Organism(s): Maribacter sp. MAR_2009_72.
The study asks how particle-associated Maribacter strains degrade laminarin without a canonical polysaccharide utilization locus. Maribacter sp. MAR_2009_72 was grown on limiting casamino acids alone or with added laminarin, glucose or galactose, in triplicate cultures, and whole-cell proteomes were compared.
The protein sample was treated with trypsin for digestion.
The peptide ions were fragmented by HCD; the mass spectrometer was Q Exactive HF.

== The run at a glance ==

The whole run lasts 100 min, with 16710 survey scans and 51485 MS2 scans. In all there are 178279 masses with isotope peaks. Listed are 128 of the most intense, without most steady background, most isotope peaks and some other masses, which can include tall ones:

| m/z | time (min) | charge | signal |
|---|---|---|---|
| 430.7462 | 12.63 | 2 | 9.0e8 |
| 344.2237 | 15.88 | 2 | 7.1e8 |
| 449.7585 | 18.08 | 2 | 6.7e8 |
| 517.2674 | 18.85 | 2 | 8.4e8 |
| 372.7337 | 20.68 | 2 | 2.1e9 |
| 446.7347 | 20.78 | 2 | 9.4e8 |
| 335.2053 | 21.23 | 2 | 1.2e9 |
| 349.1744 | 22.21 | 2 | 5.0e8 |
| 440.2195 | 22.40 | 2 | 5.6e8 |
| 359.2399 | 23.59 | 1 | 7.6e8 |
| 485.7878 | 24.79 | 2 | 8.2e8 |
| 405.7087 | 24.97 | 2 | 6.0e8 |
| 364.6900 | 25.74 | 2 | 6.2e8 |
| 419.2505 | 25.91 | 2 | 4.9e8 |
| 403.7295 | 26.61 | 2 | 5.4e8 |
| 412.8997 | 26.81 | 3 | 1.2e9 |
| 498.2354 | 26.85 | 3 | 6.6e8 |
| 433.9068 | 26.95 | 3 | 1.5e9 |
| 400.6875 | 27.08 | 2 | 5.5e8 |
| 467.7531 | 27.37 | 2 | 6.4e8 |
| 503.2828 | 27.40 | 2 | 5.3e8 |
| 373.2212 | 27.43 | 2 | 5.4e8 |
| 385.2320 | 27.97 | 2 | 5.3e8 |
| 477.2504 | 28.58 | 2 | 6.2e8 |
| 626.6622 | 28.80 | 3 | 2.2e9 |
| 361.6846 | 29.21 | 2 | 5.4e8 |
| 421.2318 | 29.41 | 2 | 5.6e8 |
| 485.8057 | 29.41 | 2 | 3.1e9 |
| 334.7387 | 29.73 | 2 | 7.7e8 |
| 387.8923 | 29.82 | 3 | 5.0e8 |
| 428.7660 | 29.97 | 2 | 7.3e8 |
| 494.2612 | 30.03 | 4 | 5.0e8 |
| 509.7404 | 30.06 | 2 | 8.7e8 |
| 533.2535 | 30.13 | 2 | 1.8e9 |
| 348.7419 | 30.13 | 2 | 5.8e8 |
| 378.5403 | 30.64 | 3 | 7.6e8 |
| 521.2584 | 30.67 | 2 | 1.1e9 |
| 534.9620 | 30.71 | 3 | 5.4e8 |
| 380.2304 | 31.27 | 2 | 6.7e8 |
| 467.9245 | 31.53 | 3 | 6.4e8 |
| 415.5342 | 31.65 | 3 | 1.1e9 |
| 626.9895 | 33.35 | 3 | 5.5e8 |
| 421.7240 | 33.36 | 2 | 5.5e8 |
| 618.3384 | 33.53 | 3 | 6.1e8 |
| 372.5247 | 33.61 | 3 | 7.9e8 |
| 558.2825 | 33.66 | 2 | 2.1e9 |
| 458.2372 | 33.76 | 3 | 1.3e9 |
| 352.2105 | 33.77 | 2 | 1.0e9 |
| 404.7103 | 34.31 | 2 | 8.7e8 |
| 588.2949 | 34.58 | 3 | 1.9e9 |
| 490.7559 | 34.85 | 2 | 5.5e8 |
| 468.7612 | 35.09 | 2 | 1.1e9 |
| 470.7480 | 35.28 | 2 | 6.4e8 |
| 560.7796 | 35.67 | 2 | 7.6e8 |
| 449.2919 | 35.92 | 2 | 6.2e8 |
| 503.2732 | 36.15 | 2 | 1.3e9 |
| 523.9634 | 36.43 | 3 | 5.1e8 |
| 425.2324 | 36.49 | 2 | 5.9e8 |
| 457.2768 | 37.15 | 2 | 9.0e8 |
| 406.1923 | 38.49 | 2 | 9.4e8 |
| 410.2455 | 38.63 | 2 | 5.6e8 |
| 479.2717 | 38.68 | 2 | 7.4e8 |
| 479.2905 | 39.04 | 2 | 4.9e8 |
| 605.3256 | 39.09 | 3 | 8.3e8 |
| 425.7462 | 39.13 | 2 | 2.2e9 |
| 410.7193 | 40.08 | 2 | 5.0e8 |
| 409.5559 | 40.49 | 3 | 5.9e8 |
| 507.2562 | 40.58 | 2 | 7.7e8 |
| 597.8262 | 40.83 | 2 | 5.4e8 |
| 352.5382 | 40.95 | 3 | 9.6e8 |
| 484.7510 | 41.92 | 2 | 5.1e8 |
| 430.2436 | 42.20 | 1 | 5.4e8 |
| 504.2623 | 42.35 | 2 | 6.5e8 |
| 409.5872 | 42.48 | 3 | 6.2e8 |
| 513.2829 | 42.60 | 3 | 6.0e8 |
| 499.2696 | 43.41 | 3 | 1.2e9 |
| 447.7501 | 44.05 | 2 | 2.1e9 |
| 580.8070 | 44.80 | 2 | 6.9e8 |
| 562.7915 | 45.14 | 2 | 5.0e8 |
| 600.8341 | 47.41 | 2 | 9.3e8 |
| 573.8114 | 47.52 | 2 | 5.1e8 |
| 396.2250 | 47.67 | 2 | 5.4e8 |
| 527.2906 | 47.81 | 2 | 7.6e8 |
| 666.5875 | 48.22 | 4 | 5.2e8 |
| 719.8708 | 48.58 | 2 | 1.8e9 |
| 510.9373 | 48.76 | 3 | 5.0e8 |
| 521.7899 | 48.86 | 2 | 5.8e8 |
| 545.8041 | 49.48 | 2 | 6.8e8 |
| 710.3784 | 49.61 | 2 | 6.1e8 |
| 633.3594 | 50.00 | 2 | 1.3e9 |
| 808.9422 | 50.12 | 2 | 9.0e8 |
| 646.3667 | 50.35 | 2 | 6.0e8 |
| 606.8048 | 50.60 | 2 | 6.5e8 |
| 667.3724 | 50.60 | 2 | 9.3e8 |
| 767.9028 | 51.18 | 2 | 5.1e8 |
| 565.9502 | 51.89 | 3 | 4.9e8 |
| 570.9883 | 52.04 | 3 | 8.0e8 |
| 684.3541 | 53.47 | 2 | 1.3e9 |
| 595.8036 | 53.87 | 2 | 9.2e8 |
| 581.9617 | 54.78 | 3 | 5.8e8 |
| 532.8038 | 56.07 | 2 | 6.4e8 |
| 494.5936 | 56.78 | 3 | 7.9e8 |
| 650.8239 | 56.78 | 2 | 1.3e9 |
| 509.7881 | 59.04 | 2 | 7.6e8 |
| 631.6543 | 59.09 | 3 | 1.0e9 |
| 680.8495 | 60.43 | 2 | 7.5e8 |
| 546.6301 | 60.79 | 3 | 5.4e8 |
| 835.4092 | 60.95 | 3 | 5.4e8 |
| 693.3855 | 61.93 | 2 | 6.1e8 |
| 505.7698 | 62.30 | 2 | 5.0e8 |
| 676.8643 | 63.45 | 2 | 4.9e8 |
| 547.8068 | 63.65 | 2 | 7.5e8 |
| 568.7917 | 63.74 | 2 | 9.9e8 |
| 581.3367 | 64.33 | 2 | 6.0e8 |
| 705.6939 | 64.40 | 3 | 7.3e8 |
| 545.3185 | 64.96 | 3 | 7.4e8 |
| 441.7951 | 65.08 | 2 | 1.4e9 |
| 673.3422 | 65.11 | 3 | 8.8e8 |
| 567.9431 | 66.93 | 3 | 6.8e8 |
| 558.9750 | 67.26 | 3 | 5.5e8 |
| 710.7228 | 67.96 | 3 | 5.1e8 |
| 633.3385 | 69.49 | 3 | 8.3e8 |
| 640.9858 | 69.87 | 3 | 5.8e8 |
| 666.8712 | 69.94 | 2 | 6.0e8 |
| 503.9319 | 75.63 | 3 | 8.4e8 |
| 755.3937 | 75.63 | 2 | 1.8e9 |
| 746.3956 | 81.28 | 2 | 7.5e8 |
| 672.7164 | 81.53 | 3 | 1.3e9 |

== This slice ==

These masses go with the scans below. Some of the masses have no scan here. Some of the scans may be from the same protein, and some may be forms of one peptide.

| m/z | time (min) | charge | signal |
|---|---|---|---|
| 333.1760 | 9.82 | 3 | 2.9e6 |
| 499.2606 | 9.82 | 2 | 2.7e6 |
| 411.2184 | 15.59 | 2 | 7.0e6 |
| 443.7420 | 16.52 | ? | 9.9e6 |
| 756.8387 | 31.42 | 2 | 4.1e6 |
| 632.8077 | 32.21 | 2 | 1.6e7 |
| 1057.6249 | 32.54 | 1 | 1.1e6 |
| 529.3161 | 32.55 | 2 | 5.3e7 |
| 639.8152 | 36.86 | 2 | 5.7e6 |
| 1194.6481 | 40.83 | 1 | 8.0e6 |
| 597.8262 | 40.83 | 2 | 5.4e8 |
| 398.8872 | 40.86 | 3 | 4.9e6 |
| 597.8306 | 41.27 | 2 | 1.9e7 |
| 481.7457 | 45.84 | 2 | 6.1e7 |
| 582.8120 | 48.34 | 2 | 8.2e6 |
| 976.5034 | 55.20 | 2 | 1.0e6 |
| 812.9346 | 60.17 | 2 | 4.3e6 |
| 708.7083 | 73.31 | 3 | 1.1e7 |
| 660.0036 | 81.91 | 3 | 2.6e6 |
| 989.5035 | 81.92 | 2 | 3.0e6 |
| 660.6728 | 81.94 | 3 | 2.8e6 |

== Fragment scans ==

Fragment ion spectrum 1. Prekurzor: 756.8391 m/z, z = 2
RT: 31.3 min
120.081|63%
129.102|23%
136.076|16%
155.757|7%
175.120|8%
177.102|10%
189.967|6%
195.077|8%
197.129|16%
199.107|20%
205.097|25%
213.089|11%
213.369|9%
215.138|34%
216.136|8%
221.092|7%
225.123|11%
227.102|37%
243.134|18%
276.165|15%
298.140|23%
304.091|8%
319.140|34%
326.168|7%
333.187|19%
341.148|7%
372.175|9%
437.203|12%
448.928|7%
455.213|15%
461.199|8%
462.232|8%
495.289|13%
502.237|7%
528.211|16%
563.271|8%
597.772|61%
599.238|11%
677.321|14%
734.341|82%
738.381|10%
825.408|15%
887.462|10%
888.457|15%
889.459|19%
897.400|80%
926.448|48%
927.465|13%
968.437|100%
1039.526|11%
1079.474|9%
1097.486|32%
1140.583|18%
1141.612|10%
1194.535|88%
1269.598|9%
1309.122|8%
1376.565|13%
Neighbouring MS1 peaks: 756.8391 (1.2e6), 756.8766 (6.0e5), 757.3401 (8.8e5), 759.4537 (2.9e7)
Putative peptide: FGNPEAYGNTEGTR - very strong, 99%
Fragment ions: imm(F) (120.081), imm(Y) (136.076), y(1) (175.120), a(2) (177.102), int(PE-CO) (199.107), b(2) (205.097), int(YG) (221.092), int(PE) (227.102), y(2) (276.165), int(PEA) (298.140), b(3) (319.140), y(3) (333.187), int(PEAY) (461.199), y(4) (462.232), b(5)-NH3 (528.211), y(5) (563.271), y(11) 2+ (597.772), b(6)-NH3 (599.238), y(6) (677.321), y(7) (734.341), y(8) (897.400), y(9) (968.437), y(10)-H2O (1079.474), y(10) (1097.486), y(11) (1194.535)

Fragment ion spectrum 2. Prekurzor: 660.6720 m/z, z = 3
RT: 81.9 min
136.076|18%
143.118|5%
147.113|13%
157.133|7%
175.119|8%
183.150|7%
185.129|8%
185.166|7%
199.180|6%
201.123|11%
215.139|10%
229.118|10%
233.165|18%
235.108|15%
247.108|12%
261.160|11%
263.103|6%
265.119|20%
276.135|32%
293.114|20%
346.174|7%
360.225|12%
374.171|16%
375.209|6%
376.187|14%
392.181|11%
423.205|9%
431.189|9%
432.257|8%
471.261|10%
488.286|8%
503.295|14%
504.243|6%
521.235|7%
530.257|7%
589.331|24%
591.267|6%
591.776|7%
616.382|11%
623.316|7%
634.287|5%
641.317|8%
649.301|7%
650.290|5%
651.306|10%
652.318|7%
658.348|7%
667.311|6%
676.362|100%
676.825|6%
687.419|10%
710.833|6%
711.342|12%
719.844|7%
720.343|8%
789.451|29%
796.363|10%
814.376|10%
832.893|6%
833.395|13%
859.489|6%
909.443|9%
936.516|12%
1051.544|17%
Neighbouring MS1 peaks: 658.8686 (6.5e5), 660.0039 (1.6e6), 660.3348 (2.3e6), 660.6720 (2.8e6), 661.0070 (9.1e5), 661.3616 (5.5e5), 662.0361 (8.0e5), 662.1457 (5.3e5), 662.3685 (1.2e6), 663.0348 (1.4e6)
Putative peptide: EYVFQFLDFLSTQNVK isolated at M+2 - very strong, 99%
Fragment ions: imm(Y) (136.076), y(1) (147.113), int(LS) (201.123), int(LD) (229.118), int(FL-CO) (233.165), int(DF-CO) (235.108), int(FL) (261.160), int(DF) (263.103), a(2) (265.119), int(FQ) (276.135), b(2) (293.114), y(3) (360.225), b(3)-H2O (374.171), int(FLD) (376.187), b(3) (392.181), int(FQF) (423.205), int(STQN) (431.189), y(4)-NH3 (471.261), y(4) (488.286), int(QFLD) (504.243), b(4)-H2O (521.235), y(5) (589.331), b(5)-H2O (649.301), b(5)-NH3 (650.290), y(6)-H2O (658.348), b(5) (667.311), y(6) (676.362), y(7) (789.451), b(6)-H2O (796.363), b(6) (814.376), b(7)-H2O (909.443), y(8) (936.516), y(9) (1051.544)

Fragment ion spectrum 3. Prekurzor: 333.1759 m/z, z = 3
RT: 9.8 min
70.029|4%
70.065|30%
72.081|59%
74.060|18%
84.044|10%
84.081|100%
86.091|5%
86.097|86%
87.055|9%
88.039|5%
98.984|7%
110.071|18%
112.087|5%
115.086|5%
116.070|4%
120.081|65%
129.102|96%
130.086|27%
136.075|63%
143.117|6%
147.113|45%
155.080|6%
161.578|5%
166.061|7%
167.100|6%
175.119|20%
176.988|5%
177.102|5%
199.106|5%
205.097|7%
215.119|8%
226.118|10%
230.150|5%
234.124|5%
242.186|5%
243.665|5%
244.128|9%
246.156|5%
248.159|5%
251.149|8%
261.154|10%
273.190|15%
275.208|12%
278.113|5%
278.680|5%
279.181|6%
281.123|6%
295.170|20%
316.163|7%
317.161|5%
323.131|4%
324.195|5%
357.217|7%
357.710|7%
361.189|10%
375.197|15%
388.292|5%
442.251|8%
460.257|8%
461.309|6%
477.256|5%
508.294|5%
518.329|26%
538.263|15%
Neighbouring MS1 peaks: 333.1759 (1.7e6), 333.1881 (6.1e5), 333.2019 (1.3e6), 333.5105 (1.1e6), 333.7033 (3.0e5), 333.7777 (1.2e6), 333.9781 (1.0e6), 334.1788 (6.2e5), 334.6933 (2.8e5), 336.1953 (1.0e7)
Putative peptide: KTMVYNNK - very strong, 99%
Fragment ions: imm(V) (72.081), y(1) 2+ (74.060), imm(K-NH3) (84.081), imm(N) (87.055), y(1)-H2O (129.102), y(1)-NH3 (130.086), imm(Y) (136.075), y(1) (147.113), b(2) (230.150), y(2)-NH3 (244.128), y(2) (261.154), b(3) (361.189), y(3) (375.197), b(4)-H2O (442.251), b(4) (460.257), y(4) (538.263)

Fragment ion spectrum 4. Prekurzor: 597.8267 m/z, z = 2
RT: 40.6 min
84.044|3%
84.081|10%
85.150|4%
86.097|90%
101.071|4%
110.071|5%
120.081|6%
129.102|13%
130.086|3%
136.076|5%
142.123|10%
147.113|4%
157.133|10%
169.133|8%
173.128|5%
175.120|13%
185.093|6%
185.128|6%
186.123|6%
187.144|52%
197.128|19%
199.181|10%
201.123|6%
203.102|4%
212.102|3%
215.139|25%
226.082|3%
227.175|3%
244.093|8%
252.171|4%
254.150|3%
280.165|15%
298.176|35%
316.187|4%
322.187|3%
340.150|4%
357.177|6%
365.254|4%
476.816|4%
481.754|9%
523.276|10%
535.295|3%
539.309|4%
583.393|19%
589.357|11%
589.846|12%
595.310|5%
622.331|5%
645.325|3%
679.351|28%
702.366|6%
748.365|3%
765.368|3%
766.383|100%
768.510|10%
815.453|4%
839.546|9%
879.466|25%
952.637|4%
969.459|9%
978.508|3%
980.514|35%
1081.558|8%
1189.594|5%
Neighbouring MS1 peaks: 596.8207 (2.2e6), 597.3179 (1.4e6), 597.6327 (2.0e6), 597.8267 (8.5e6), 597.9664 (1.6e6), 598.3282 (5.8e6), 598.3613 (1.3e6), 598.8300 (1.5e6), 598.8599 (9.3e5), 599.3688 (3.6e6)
Putative peptide: ITTISGSNVFR - very strong, 99%
Fragment ions: imm(L/I) (86.097), imm(F) (120.081), int(IS-CO) (173.128), y(1) (175.120), int(TT-H2O) (185.093), a(2) (187.144), b(2)-H2O (197.128), int(IS) (201.123), int(TT) (203.102), b(2) (215.139), b(3)-H2O (298.176), b(3) (316.187), y(2) (322.187), y(9)-H2O 2+ (481.754), y(4) (535.295), y(5) (622.331), y(6) (679.351), y(7)-H2O (748.365), y(7) (766.383), y(8) (879.466), y(9) (980.514), y(10) (1081.558)

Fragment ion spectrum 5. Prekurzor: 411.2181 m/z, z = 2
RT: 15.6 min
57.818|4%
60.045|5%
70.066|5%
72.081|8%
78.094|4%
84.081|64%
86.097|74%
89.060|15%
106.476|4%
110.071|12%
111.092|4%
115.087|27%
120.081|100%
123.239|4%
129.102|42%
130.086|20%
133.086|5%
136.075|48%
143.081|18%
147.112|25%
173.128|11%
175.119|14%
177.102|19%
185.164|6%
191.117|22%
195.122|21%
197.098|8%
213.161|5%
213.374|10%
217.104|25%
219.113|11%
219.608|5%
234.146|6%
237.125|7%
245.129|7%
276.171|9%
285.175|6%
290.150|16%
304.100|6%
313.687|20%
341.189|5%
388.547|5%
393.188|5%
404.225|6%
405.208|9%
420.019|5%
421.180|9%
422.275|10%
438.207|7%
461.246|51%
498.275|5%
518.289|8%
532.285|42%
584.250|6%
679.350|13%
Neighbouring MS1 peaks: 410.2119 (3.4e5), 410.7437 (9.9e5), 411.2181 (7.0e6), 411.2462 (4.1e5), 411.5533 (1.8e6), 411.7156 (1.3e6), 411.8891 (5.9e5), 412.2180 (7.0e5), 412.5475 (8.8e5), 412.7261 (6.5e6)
Putative peptide: AAFAGTQR - very strong, 99%
Fragment ions: a(2) (115.087), imm(F) (120.081), b(2) (143.081), y(1) (175.119), b(3) (290.150), y(3) (404.225), y(4) (461.246), y(5) (532.285), y(6) (679.350)

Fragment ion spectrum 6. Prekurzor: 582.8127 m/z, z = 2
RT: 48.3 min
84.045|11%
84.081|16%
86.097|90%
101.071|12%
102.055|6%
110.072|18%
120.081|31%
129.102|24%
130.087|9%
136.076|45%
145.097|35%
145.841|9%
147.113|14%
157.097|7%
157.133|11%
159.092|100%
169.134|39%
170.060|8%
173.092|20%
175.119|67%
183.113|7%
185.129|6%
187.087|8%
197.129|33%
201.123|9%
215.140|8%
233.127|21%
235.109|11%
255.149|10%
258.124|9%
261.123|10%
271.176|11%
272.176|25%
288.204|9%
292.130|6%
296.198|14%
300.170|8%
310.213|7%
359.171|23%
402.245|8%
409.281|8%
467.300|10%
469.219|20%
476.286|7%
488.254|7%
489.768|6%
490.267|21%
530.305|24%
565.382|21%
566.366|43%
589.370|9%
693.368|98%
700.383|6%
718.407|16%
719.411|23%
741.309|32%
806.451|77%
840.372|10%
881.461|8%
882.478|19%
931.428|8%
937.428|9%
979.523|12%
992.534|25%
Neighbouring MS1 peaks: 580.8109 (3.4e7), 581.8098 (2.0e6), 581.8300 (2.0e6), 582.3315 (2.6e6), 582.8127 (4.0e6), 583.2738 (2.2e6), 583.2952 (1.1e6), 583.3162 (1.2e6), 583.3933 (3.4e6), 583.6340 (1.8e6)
Putative peptide: TAWLYQNIR - very strong, 99%
Fragment ions: imm(Q-NH3) (84.045), imm(L/I) (86.097), imm(Q) (101.071), imm(Y) (136.076), a(2) (145.097), imm(W) (159.092), b(2) (173.092), y(1) (175.119), int(AW) (258.124), y(2)-NH3 (271.176), int(WL-CO) (272.176), y(2) (288.204), int(YQ) (292.130), int(WL) (300.170), b(3) (359.171), y(3) (402.245), y(7)-NH3 2+ (488.254), y(4) (530.305), y(5) (693.368), y(6) (806.451), y(7) (992.534)

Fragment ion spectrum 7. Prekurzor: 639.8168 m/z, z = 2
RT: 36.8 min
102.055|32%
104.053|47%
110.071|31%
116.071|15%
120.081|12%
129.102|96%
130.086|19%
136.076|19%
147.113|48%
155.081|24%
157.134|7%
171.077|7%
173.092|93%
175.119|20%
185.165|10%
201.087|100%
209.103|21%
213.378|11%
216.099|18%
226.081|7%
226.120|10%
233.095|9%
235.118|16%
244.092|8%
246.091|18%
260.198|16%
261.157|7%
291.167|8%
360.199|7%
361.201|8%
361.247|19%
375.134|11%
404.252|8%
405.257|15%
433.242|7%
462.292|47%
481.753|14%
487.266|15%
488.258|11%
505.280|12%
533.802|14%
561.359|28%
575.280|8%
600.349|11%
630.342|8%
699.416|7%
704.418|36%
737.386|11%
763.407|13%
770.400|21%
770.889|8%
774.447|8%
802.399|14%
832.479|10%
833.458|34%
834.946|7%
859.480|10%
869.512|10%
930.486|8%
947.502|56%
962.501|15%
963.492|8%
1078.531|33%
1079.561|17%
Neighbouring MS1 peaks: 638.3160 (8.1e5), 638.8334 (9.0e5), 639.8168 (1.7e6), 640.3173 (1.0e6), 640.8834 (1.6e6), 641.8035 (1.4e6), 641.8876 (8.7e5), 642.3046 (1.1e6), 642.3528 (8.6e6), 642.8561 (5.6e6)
Putative peptide: AEMNEE[Methyl]VTTIK - strong, 85%
Fragment ions: imm(E) (102.055), imm(M) (104.053), y(1)-H2O (129.102), y(1)-NH3 (130.086), y(1) (147.113), a(2) (173.092), b(2) (201.087), int(NE-CO) (216.099), int(NE-H2O) (226.081), int(NE) (244.092), int(MN) (246.091), y(2) (260.198), y(3) (361.247), int(EMN) (375.134), y(4) (462.292), y(5) (561.359), y(6) (704.418), y(7) (833.458), y(8) (947.502)

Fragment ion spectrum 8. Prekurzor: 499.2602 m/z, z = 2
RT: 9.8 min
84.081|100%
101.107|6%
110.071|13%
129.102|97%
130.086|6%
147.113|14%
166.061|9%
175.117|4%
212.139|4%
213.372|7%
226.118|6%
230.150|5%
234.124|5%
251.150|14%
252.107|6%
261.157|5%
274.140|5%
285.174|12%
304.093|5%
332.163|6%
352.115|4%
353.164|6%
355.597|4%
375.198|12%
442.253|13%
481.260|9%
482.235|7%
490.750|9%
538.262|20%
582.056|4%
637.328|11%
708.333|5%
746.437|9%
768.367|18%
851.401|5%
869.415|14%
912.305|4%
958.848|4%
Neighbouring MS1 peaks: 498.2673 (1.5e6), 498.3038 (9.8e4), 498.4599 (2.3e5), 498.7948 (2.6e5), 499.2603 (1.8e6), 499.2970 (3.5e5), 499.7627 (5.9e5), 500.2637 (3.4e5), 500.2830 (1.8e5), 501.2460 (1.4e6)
The same neutral mass as scan 3, in a different charge state and at about the same time. The peaks in common include scan 3's b(2), y(1), y(2), y(3) and y(4).
Putative peptide: KTMVYNNK - very strong, 99%
Fragment ions: imm(K-NH3) (84.081), a(1) (101.107), y(1)-H2O (129.102), y(1)-NH3 (130.086), y(1) (147.113), b(2)-H2O (212.139), b(2) (230.150), y(2) (261.157), int(TMV) (332.163), y(3) (375.198), b(4)-H2O (442.253), precursor-NH3 2+ (490.750), y(4) (538.262), y(5) (637.328), y(6) (768.367), b(7) (851.401), y(7) (869.415)

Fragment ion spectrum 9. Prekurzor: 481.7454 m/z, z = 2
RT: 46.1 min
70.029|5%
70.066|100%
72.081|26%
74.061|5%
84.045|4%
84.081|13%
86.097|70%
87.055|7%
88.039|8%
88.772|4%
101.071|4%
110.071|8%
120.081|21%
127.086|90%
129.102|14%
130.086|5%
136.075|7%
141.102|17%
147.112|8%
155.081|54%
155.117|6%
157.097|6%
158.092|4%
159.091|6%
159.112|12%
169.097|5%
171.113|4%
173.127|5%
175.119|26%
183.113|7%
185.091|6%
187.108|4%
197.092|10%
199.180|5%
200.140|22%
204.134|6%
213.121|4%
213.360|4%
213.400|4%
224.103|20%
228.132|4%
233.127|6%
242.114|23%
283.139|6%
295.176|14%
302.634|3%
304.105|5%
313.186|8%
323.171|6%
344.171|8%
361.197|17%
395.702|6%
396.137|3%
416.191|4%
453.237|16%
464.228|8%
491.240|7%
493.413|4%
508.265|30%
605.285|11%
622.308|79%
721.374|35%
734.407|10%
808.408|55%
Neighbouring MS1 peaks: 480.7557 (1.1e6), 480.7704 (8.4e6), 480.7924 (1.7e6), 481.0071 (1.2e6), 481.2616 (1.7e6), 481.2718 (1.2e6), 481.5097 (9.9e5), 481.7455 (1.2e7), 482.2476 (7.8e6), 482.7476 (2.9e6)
Putative peptide: GPSVNFWR - very strong, 99%
Fragment ions: imm(P) (70.066), imm(V) (72.081), imm(N) (87.055), imm(F) (120.081), a(2) (127.086), b(2) (155.081), int(PS-CO) (157.097), y(1)-NH3 (158.092), imm(W) (159.091), int(SV-CO) (159.112), int(SV-H2O) (169.097), y(1) (175.119), int(PS) (185.091), int(SV) (187.108), b(3)-H2O (224.103), b(3) (242.114), b(4)-H2O (323.171), y(2)-NH3 (344.171), y(2) (361.197), y(6)-H2O 2+ (395.702), y(7) 2+ (453.237), y(3)-NH3 (491.240), y(3) (508.265), y(4)-NH3 (605.285), y(4) (622.308), y(5) (721.374), y(6) (808.408)

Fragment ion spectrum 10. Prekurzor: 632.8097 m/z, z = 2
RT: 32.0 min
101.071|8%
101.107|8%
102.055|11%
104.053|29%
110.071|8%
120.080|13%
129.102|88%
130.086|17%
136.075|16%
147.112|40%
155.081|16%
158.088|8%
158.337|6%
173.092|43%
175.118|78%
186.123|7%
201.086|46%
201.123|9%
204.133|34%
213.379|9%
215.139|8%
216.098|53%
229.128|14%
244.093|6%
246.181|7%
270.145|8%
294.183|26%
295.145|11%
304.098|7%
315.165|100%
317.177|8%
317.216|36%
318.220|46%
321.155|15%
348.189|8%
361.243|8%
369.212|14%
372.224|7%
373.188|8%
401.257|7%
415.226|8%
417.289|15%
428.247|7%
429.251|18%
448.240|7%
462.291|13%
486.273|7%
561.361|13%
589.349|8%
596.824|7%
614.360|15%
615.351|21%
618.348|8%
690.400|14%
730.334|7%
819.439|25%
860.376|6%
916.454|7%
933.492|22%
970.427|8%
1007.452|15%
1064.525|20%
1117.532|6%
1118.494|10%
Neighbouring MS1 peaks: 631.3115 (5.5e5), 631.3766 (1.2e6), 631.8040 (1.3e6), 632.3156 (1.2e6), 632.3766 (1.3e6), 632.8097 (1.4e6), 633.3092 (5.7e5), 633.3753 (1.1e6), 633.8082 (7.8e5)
Against scan 7, the neutral mass is about 14.01 Da lighter. Recurring here: scan 7's b(2), y(1), y(3), y(4) and y(5). Moved by the same mass: that scan's y(6) to 690.400, y(7) to 819.439, y(8) to 933.492.
Putative peptide: AEMNEEVTTIK - very strong, 99%
Fragment ions: imm(K) (101.107), imm(E) (102.055), imm(M) (104.053), y(1)-H2O (129.102), y(1)-NH3 (130.086), y(1) (147.112), a(2) (173.092), b(2) (201.086), y(3) (361.243), y(4) (462.291), y(5) (561.361), y(6) (690.400), y(7) (819.439), y(8)-NH3 (916.454), y(8) (933.492), y(9) (1064.525), b(10) (1118.494)

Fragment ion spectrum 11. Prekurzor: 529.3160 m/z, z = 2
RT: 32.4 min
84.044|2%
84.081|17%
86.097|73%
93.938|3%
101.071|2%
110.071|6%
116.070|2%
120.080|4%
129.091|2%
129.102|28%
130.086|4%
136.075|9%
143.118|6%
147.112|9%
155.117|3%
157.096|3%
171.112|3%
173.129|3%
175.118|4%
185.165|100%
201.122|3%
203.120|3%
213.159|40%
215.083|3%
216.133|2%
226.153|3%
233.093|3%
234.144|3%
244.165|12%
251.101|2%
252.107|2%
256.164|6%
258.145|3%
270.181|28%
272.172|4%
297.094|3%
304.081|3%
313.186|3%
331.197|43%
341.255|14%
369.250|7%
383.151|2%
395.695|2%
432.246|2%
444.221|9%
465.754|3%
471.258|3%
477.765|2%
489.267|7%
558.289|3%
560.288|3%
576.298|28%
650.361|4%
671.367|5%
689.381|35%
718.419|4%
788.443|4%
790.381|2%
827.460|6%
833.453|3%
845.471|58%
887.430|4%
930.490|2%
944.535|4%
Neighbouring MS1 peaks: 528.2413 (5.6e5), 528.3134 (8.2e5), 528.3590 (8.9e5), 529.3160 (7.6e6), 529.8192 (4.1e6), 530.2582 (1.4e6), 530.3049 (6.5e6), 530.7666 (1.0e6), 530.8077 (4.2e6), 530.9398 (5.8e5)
Putative peptide: LVGVISGTPSK - very strong, 99%
Fragment ions: imm(K-NH3) (84.081), imm(L/I) (86.097), y(1)-H2O (129.102), y(1)-NH3 (130.086), y(1) (147.112), int(VG) (157.096), int(IS-CO) (173.129), a(2) (185.165), int(IS) (201.122), b(2) (213.159), y(2)-H2O (216.133), y(2) (234.144), int(VGV) (256.164), int(ISG) (258.145), b(3) (270.181), y(3)-H2O (313.186), y(3) (331.197), a(4) (341.255), b(4) (369.250), y(4) (432.246), y(5)-H2O (471.258), y(5) (489.267), y(6)-H2O (558.289), y(6) (576.298), y(7)-H2O (671.367), y(7) (689.381), y(8) (788.443), y(9)-H2O (827.460), y(9) (845.471), y(10) (944.535)

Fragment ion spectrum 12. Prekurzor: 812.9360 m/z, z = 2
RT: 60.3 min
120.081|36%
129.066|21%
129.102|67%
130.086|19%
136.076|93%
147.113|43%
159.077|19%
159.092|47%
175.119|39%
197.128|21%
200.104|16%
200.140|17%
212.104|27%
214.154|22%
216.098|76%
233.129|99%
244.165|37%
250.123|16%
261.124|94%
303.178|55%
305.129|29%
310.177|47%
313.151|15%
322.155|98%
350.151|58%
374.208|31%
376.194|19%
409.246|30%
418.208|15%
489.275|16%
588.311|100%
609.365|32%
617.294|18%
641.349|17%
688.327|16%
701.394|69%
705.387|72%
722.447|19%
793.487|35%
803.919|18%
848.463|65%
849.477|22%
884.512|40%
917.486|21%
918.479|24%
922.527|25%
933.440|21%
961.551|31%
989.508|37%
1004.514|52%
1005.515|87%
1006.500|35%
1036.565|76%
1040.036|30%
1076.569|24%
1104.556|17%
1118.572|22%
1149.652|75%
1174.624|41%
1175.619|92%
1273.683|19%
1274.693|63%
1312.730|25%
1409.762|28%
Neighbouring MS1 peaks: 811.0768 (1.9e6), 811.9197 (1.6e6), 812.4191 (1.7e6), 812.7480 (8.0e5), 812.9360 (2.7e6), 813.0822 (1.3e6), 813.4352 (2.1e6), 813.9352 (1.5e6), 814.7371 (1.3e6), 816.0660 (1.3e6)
Putative peptide: TNPYLNEAITVVYK - very strong, 99%
Fragment ions: y(1)-H2O (129.102), y(1)-NH3 (130.086), imm(Y) (136.076), y(1) (147.113), b(2) (216.098), y(2) (310.177), b(3) (313.151), int(PYL) (374.208), y(3) (409.246), y(5) (609.365), int(PYLNE) (617.294), int(PYLNEA) (688.327), y(12) 2+ (705.387), y(6) (722.447), y(7) (793.487), y(8) (922.527), y(9) (1036.565), y(10) (1149.652), y(11) (1312.730), y(12) (1409.762)
Probable second peptide in the scan: WYVGISSNNLLNSR, 2+, precursor 811.92. Ions: y(1) (175.119), b(2) (350.151), y(3) (376.194), y(8) (917.486), y(9) (1004.514), y(11) (1174.624), y(12) (1273.683)

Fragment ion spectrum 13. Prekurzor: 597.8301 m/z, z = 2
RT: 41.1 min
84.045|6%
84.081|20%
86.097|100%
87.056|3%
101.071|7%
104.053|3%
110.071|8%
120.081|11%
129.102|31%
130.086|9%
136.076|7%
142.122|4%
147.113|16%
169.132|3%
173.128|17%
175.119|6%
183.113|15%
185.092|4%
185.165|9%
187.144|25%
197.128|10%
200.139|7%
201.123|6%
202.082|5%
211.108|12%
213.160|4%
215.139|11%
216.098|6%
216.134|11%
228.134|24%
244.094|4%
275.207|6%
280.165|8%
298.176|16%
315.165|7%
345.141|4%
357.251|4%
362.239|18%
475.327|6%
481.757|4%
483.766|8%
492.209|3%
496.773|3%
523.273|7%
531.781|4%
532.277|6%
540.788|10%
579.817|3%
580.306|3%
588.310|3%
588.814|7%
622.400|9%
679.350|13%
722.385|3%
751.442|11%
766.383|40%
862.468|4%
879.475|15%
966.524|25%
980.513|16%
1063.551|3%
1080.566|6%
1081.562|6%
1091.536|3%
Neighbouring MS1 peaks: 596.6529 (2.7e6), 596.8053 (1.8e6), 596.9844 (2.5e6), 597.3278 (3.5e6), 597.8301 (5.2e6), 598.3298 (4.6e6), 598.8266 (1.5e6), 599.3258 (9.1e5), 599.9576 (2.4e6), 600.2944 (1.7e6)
Same precursor as scan 4. The peaks in common include that scan's b(2), y(1), y(6), y(7), y(8), y(9) and y(10).
Putative peptide: ITTISGSNVFR - very strong, 99%
Fragment ions: imm(L/I) (86.097), imm(N) (87.056), imm(F) (120.081), int(IS-CO) (173.128), y(1) (175.119), int(IS-H2O) (183.113), a(2) (187.144), b(2)-H2O (197.128), int(IS) (201.123), int(SN) (202.082), b(2) (215.139), b(3)-H2O (298.176), y(9)-H2O 2+ (481.757), y(10)-H2O 2+ (532.277), precursor-H2O 2+ (588.814), y(6) (679.350), y(7) (766.383), y(8) (879.475), y(9) (980.513), y(10)-H2O (1063.551), y(10) (1081.562)

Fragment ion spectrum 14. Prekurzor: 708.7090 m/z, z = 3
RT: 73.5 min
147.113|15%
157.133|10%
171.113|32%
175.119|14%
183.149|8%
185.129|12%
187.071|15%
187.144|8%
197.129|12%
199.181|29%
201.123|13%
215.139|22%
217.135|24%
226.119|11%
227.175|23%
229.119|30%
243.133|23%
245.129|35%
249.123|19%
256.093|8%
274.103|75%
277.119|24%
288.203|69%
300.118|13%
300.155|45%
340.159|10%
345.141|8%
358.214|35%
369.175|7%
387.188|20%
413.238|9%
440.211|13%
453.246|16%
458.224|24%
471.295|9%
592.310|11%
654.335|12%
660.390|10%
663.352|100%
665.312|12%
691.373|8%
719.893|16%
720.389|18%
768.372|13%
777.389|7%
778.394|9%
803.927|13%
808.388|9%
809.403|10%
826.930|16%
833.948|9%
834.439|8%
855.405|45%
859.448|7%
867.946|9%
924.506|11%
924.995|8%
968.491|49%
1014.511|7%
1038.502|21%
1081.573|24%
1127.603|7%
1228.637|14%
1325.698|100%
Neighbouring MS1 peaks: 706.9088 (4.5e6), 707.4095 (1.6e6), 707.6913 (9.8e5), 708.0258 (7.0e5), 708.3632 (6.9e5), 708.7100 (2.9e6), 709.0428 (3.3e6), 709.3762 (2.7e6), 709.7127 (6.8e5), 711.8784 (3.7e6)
Putative peptide: SGELAVEIPFILSNHNDLR - very strong, 99%
Fragment ions: int(LA-CO) (157.133), int(AV) (171.113), y(1) (175.119), int(LA) (185.129), int(GE) (187.071), int(IL-CO) (199.181), int(LS) (201.123), int(EL-CO) (215.139), int(PF-CO) (217.135), int(IL) (227.175), int(VE) (229.119), int(EL) (243.133), int(PF) (245.129), b(3)-H2O (256.093), b(3) (274.103), y(2) (288.203), int(GEL) (300.155), int(IPF) (358.214), b(4)-H2O (369.175), b(4) (387.188), int(ELAV) (413.238), b(5)-H2O (440.211), b(5) (458.224), int(IPFI) (471.295), y(5) (654.335), y(11) 2+ (663.352), y(12) 2+ (719.893), y(12) 2+ iso1 (720.389), y(6) (768.372), y(14) 2+ (833.948), y(7) (855.405), y(8) (968.491), y(9) (1081.573), y(10) (1228.637), y(11) (1325.698)

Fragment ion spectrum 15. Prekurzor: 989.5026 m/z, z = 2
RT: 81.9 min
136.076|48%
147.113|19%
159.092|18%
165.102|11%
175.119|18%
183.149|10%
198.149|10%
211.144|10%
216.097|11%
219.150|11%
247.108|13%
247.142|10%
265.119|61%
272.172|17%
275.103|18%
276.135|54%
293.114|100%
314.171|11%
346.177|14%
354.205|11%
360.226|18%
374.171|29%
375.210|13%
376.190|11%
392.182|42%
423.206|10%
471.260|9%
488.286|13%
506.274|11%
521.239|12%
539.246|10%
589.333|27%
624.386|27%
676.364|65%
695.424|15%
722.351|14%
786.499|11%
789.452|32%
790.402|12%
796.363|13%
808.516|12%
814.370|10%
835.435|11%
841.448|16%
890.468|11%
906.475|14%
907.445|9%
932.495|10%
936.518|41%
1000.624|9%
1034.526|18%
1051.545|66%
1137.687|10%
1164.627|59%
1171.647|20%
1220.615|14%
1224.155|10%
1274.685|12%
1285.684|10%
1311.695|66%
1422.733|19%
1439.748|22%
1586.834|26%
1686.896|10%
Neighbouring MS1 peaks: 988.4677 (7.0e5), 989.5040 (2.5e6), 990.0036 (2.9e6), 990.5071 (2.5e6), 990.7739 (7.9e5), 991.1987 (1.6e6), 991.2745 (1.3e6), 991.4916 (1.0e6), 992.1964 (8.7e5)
Putative peptide: EYVFQFLDFLSTQNVK - very strong, 99%
Fragment ions: imm(Y) (136.076), y(1) (147.113), a(2) (265.119), b(2)-H2O (275.103), int(FQ) (276.135), b(2) (293.114), y(3) (360.226), b(3)-H2O (374.171), int(FLD) (376.190), b(3) (392.182), int(FQF) (423.206), y(4)-NH3 (471.260), y(4) (488.286), b(4)-H2O (521.239), b(4) (539.246), y(5) (589.333), y(6) (676.364), y(7) (789.452), b(6)-H2O (796.363), b(6) (814.370), y(8) (936.518), y(9)-NH3 (1034.526), y(9) (1051.545), y(10) (1164.627), y(11) (1311.695), y(12)-NH3 (1422.733), y(12) (1439.748), y(13) (1586.834)

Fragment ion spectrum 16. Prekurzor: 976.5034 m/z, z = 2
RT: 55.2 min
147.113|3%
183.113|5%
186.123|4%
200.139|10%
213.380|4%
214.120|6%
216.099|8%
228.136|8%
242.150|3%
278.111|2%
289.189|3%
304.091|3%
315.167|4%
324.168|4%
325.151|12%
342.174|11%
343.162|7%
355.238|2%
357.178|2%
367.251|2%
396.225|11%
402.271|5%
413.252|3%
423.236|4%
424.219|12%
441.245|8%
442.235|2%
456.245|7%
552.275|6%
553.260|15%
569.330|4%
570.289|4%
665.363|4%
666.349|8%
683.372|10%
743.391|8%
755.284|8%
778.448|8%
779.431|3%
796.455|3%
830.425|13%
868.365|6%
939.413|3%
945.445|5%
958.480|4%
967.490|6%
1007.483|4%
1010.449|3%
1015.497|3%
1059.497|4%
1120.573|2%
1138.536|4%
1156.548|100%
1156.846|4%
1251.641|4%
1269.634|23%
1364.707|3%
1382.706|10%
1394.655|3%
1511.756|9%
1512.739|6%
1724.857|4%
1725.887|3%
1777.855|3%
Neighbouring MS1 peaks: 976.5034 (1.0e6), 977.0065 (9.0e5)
Putative peptide: QVNVELLPNDSPEDIAAK - very strong, 99%
Fragment ions: y(1) (147.113), int(VN-CO) (186.123), a(2) (200.139), int(VN) (214.120), b(2) (228.136), y(3) (289.189), b(3)-H2O (324.168), b(3)-NH3 (325.151), b(3) (342.174), int(NVE) (343.162), y(4) (402.271), a(4) (413.252), b(4)-H2O (423.236), b(4)-NH3 (424.219), b(4) (441.245), int(NVEL) (456.245), b(5)-H2O (552.275), b(5)-NH3 (553.260), b(5) (570.289), b(6)-H2O (665.363), b(6)-NH3 (666.349), b(6) (683.372), y(7) (743.391), b(7)-H2O (778.448), b(7)-NH3 (779.431), b(7) (796.455), y(8) (830.425), y(9) (945.445), precursor-H2O 2+ (967.490), y(10) (1059.497), y(11)-H2O (1138.536), y(11) (1156.548), y(12) (1269.634), y(13)-H2O (1364.707), y(13) (1382.706), y(14) (1511.756), y(16) (1724.857)

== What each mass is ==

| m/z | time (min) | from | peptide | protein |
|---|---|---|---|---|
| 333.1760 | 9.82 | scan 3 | KTMVYNNK | purU |
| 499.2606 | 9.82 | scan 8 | KTMVYNNK | purU |
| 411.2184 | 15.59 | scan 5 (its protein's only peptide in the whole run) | AAFAGTQR | Glycosyl hydrolase (A0A223V7Z1) (rests on one peptide) |
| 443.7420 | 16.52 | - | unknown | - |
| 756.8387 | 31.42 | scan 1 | FGNPEAYGNTEGTR | - |
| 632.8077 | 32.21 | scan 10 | AEMNEEVTTIK | - |
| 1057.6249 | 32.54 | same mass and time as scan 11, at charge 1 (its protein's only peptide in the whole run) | LVGVISGTPSK | Glucose-fructose oxidoreductase (A0A223V432) (rests on one peptide) |
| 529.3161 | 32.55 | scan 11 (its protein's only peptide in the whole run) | LVGVISGTPSK | Glucose-fructose oxidoreductase (A0A223V432) (rests on one peptide) |
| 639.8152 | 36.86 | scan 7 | AEMNEE[Methyl]VTTIK | - |
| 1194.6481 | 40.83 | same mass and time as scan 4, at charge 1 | ITTISGSNVFR | - |
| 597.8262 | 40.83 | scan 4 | ITTISGSNVFR | - |
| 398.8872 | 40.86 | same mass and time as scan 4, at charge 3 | ITTISGSNVFR | - |
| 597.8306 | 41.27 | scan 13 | ITTISGSNVFR | - |
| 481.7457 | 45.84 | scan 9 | GPSVNFWR | - |
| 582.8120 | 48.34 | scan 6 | TAWLYQNIR | - |
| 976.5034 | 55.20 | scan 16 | QVNVELLPNDSPEDIAAK | - |
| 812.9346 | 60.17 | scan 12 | TNPYLNEAITVVYK | - |
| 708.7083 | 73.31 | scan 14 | SGELAVEIPFILSNHNDLR | purU |
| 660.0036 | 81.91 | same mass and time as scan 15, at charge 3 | EYVFQFLDFLSTQNVK | - |
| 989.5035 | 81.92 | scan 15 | EYVFQFLDFLSTQNVK | - |
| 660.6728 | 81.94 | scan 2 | EYVFQFLDFLSTQNVK isolated at M+2 | - |

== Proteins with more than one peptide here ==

- Scans 3, 8 and 14: 2 peptides of Formyltetrahydrofolate deformylase (purU, A0A1H4P742, Maribacter dokdonensis). These scans cover residues 109-127 and 271-278 of its 283 residues.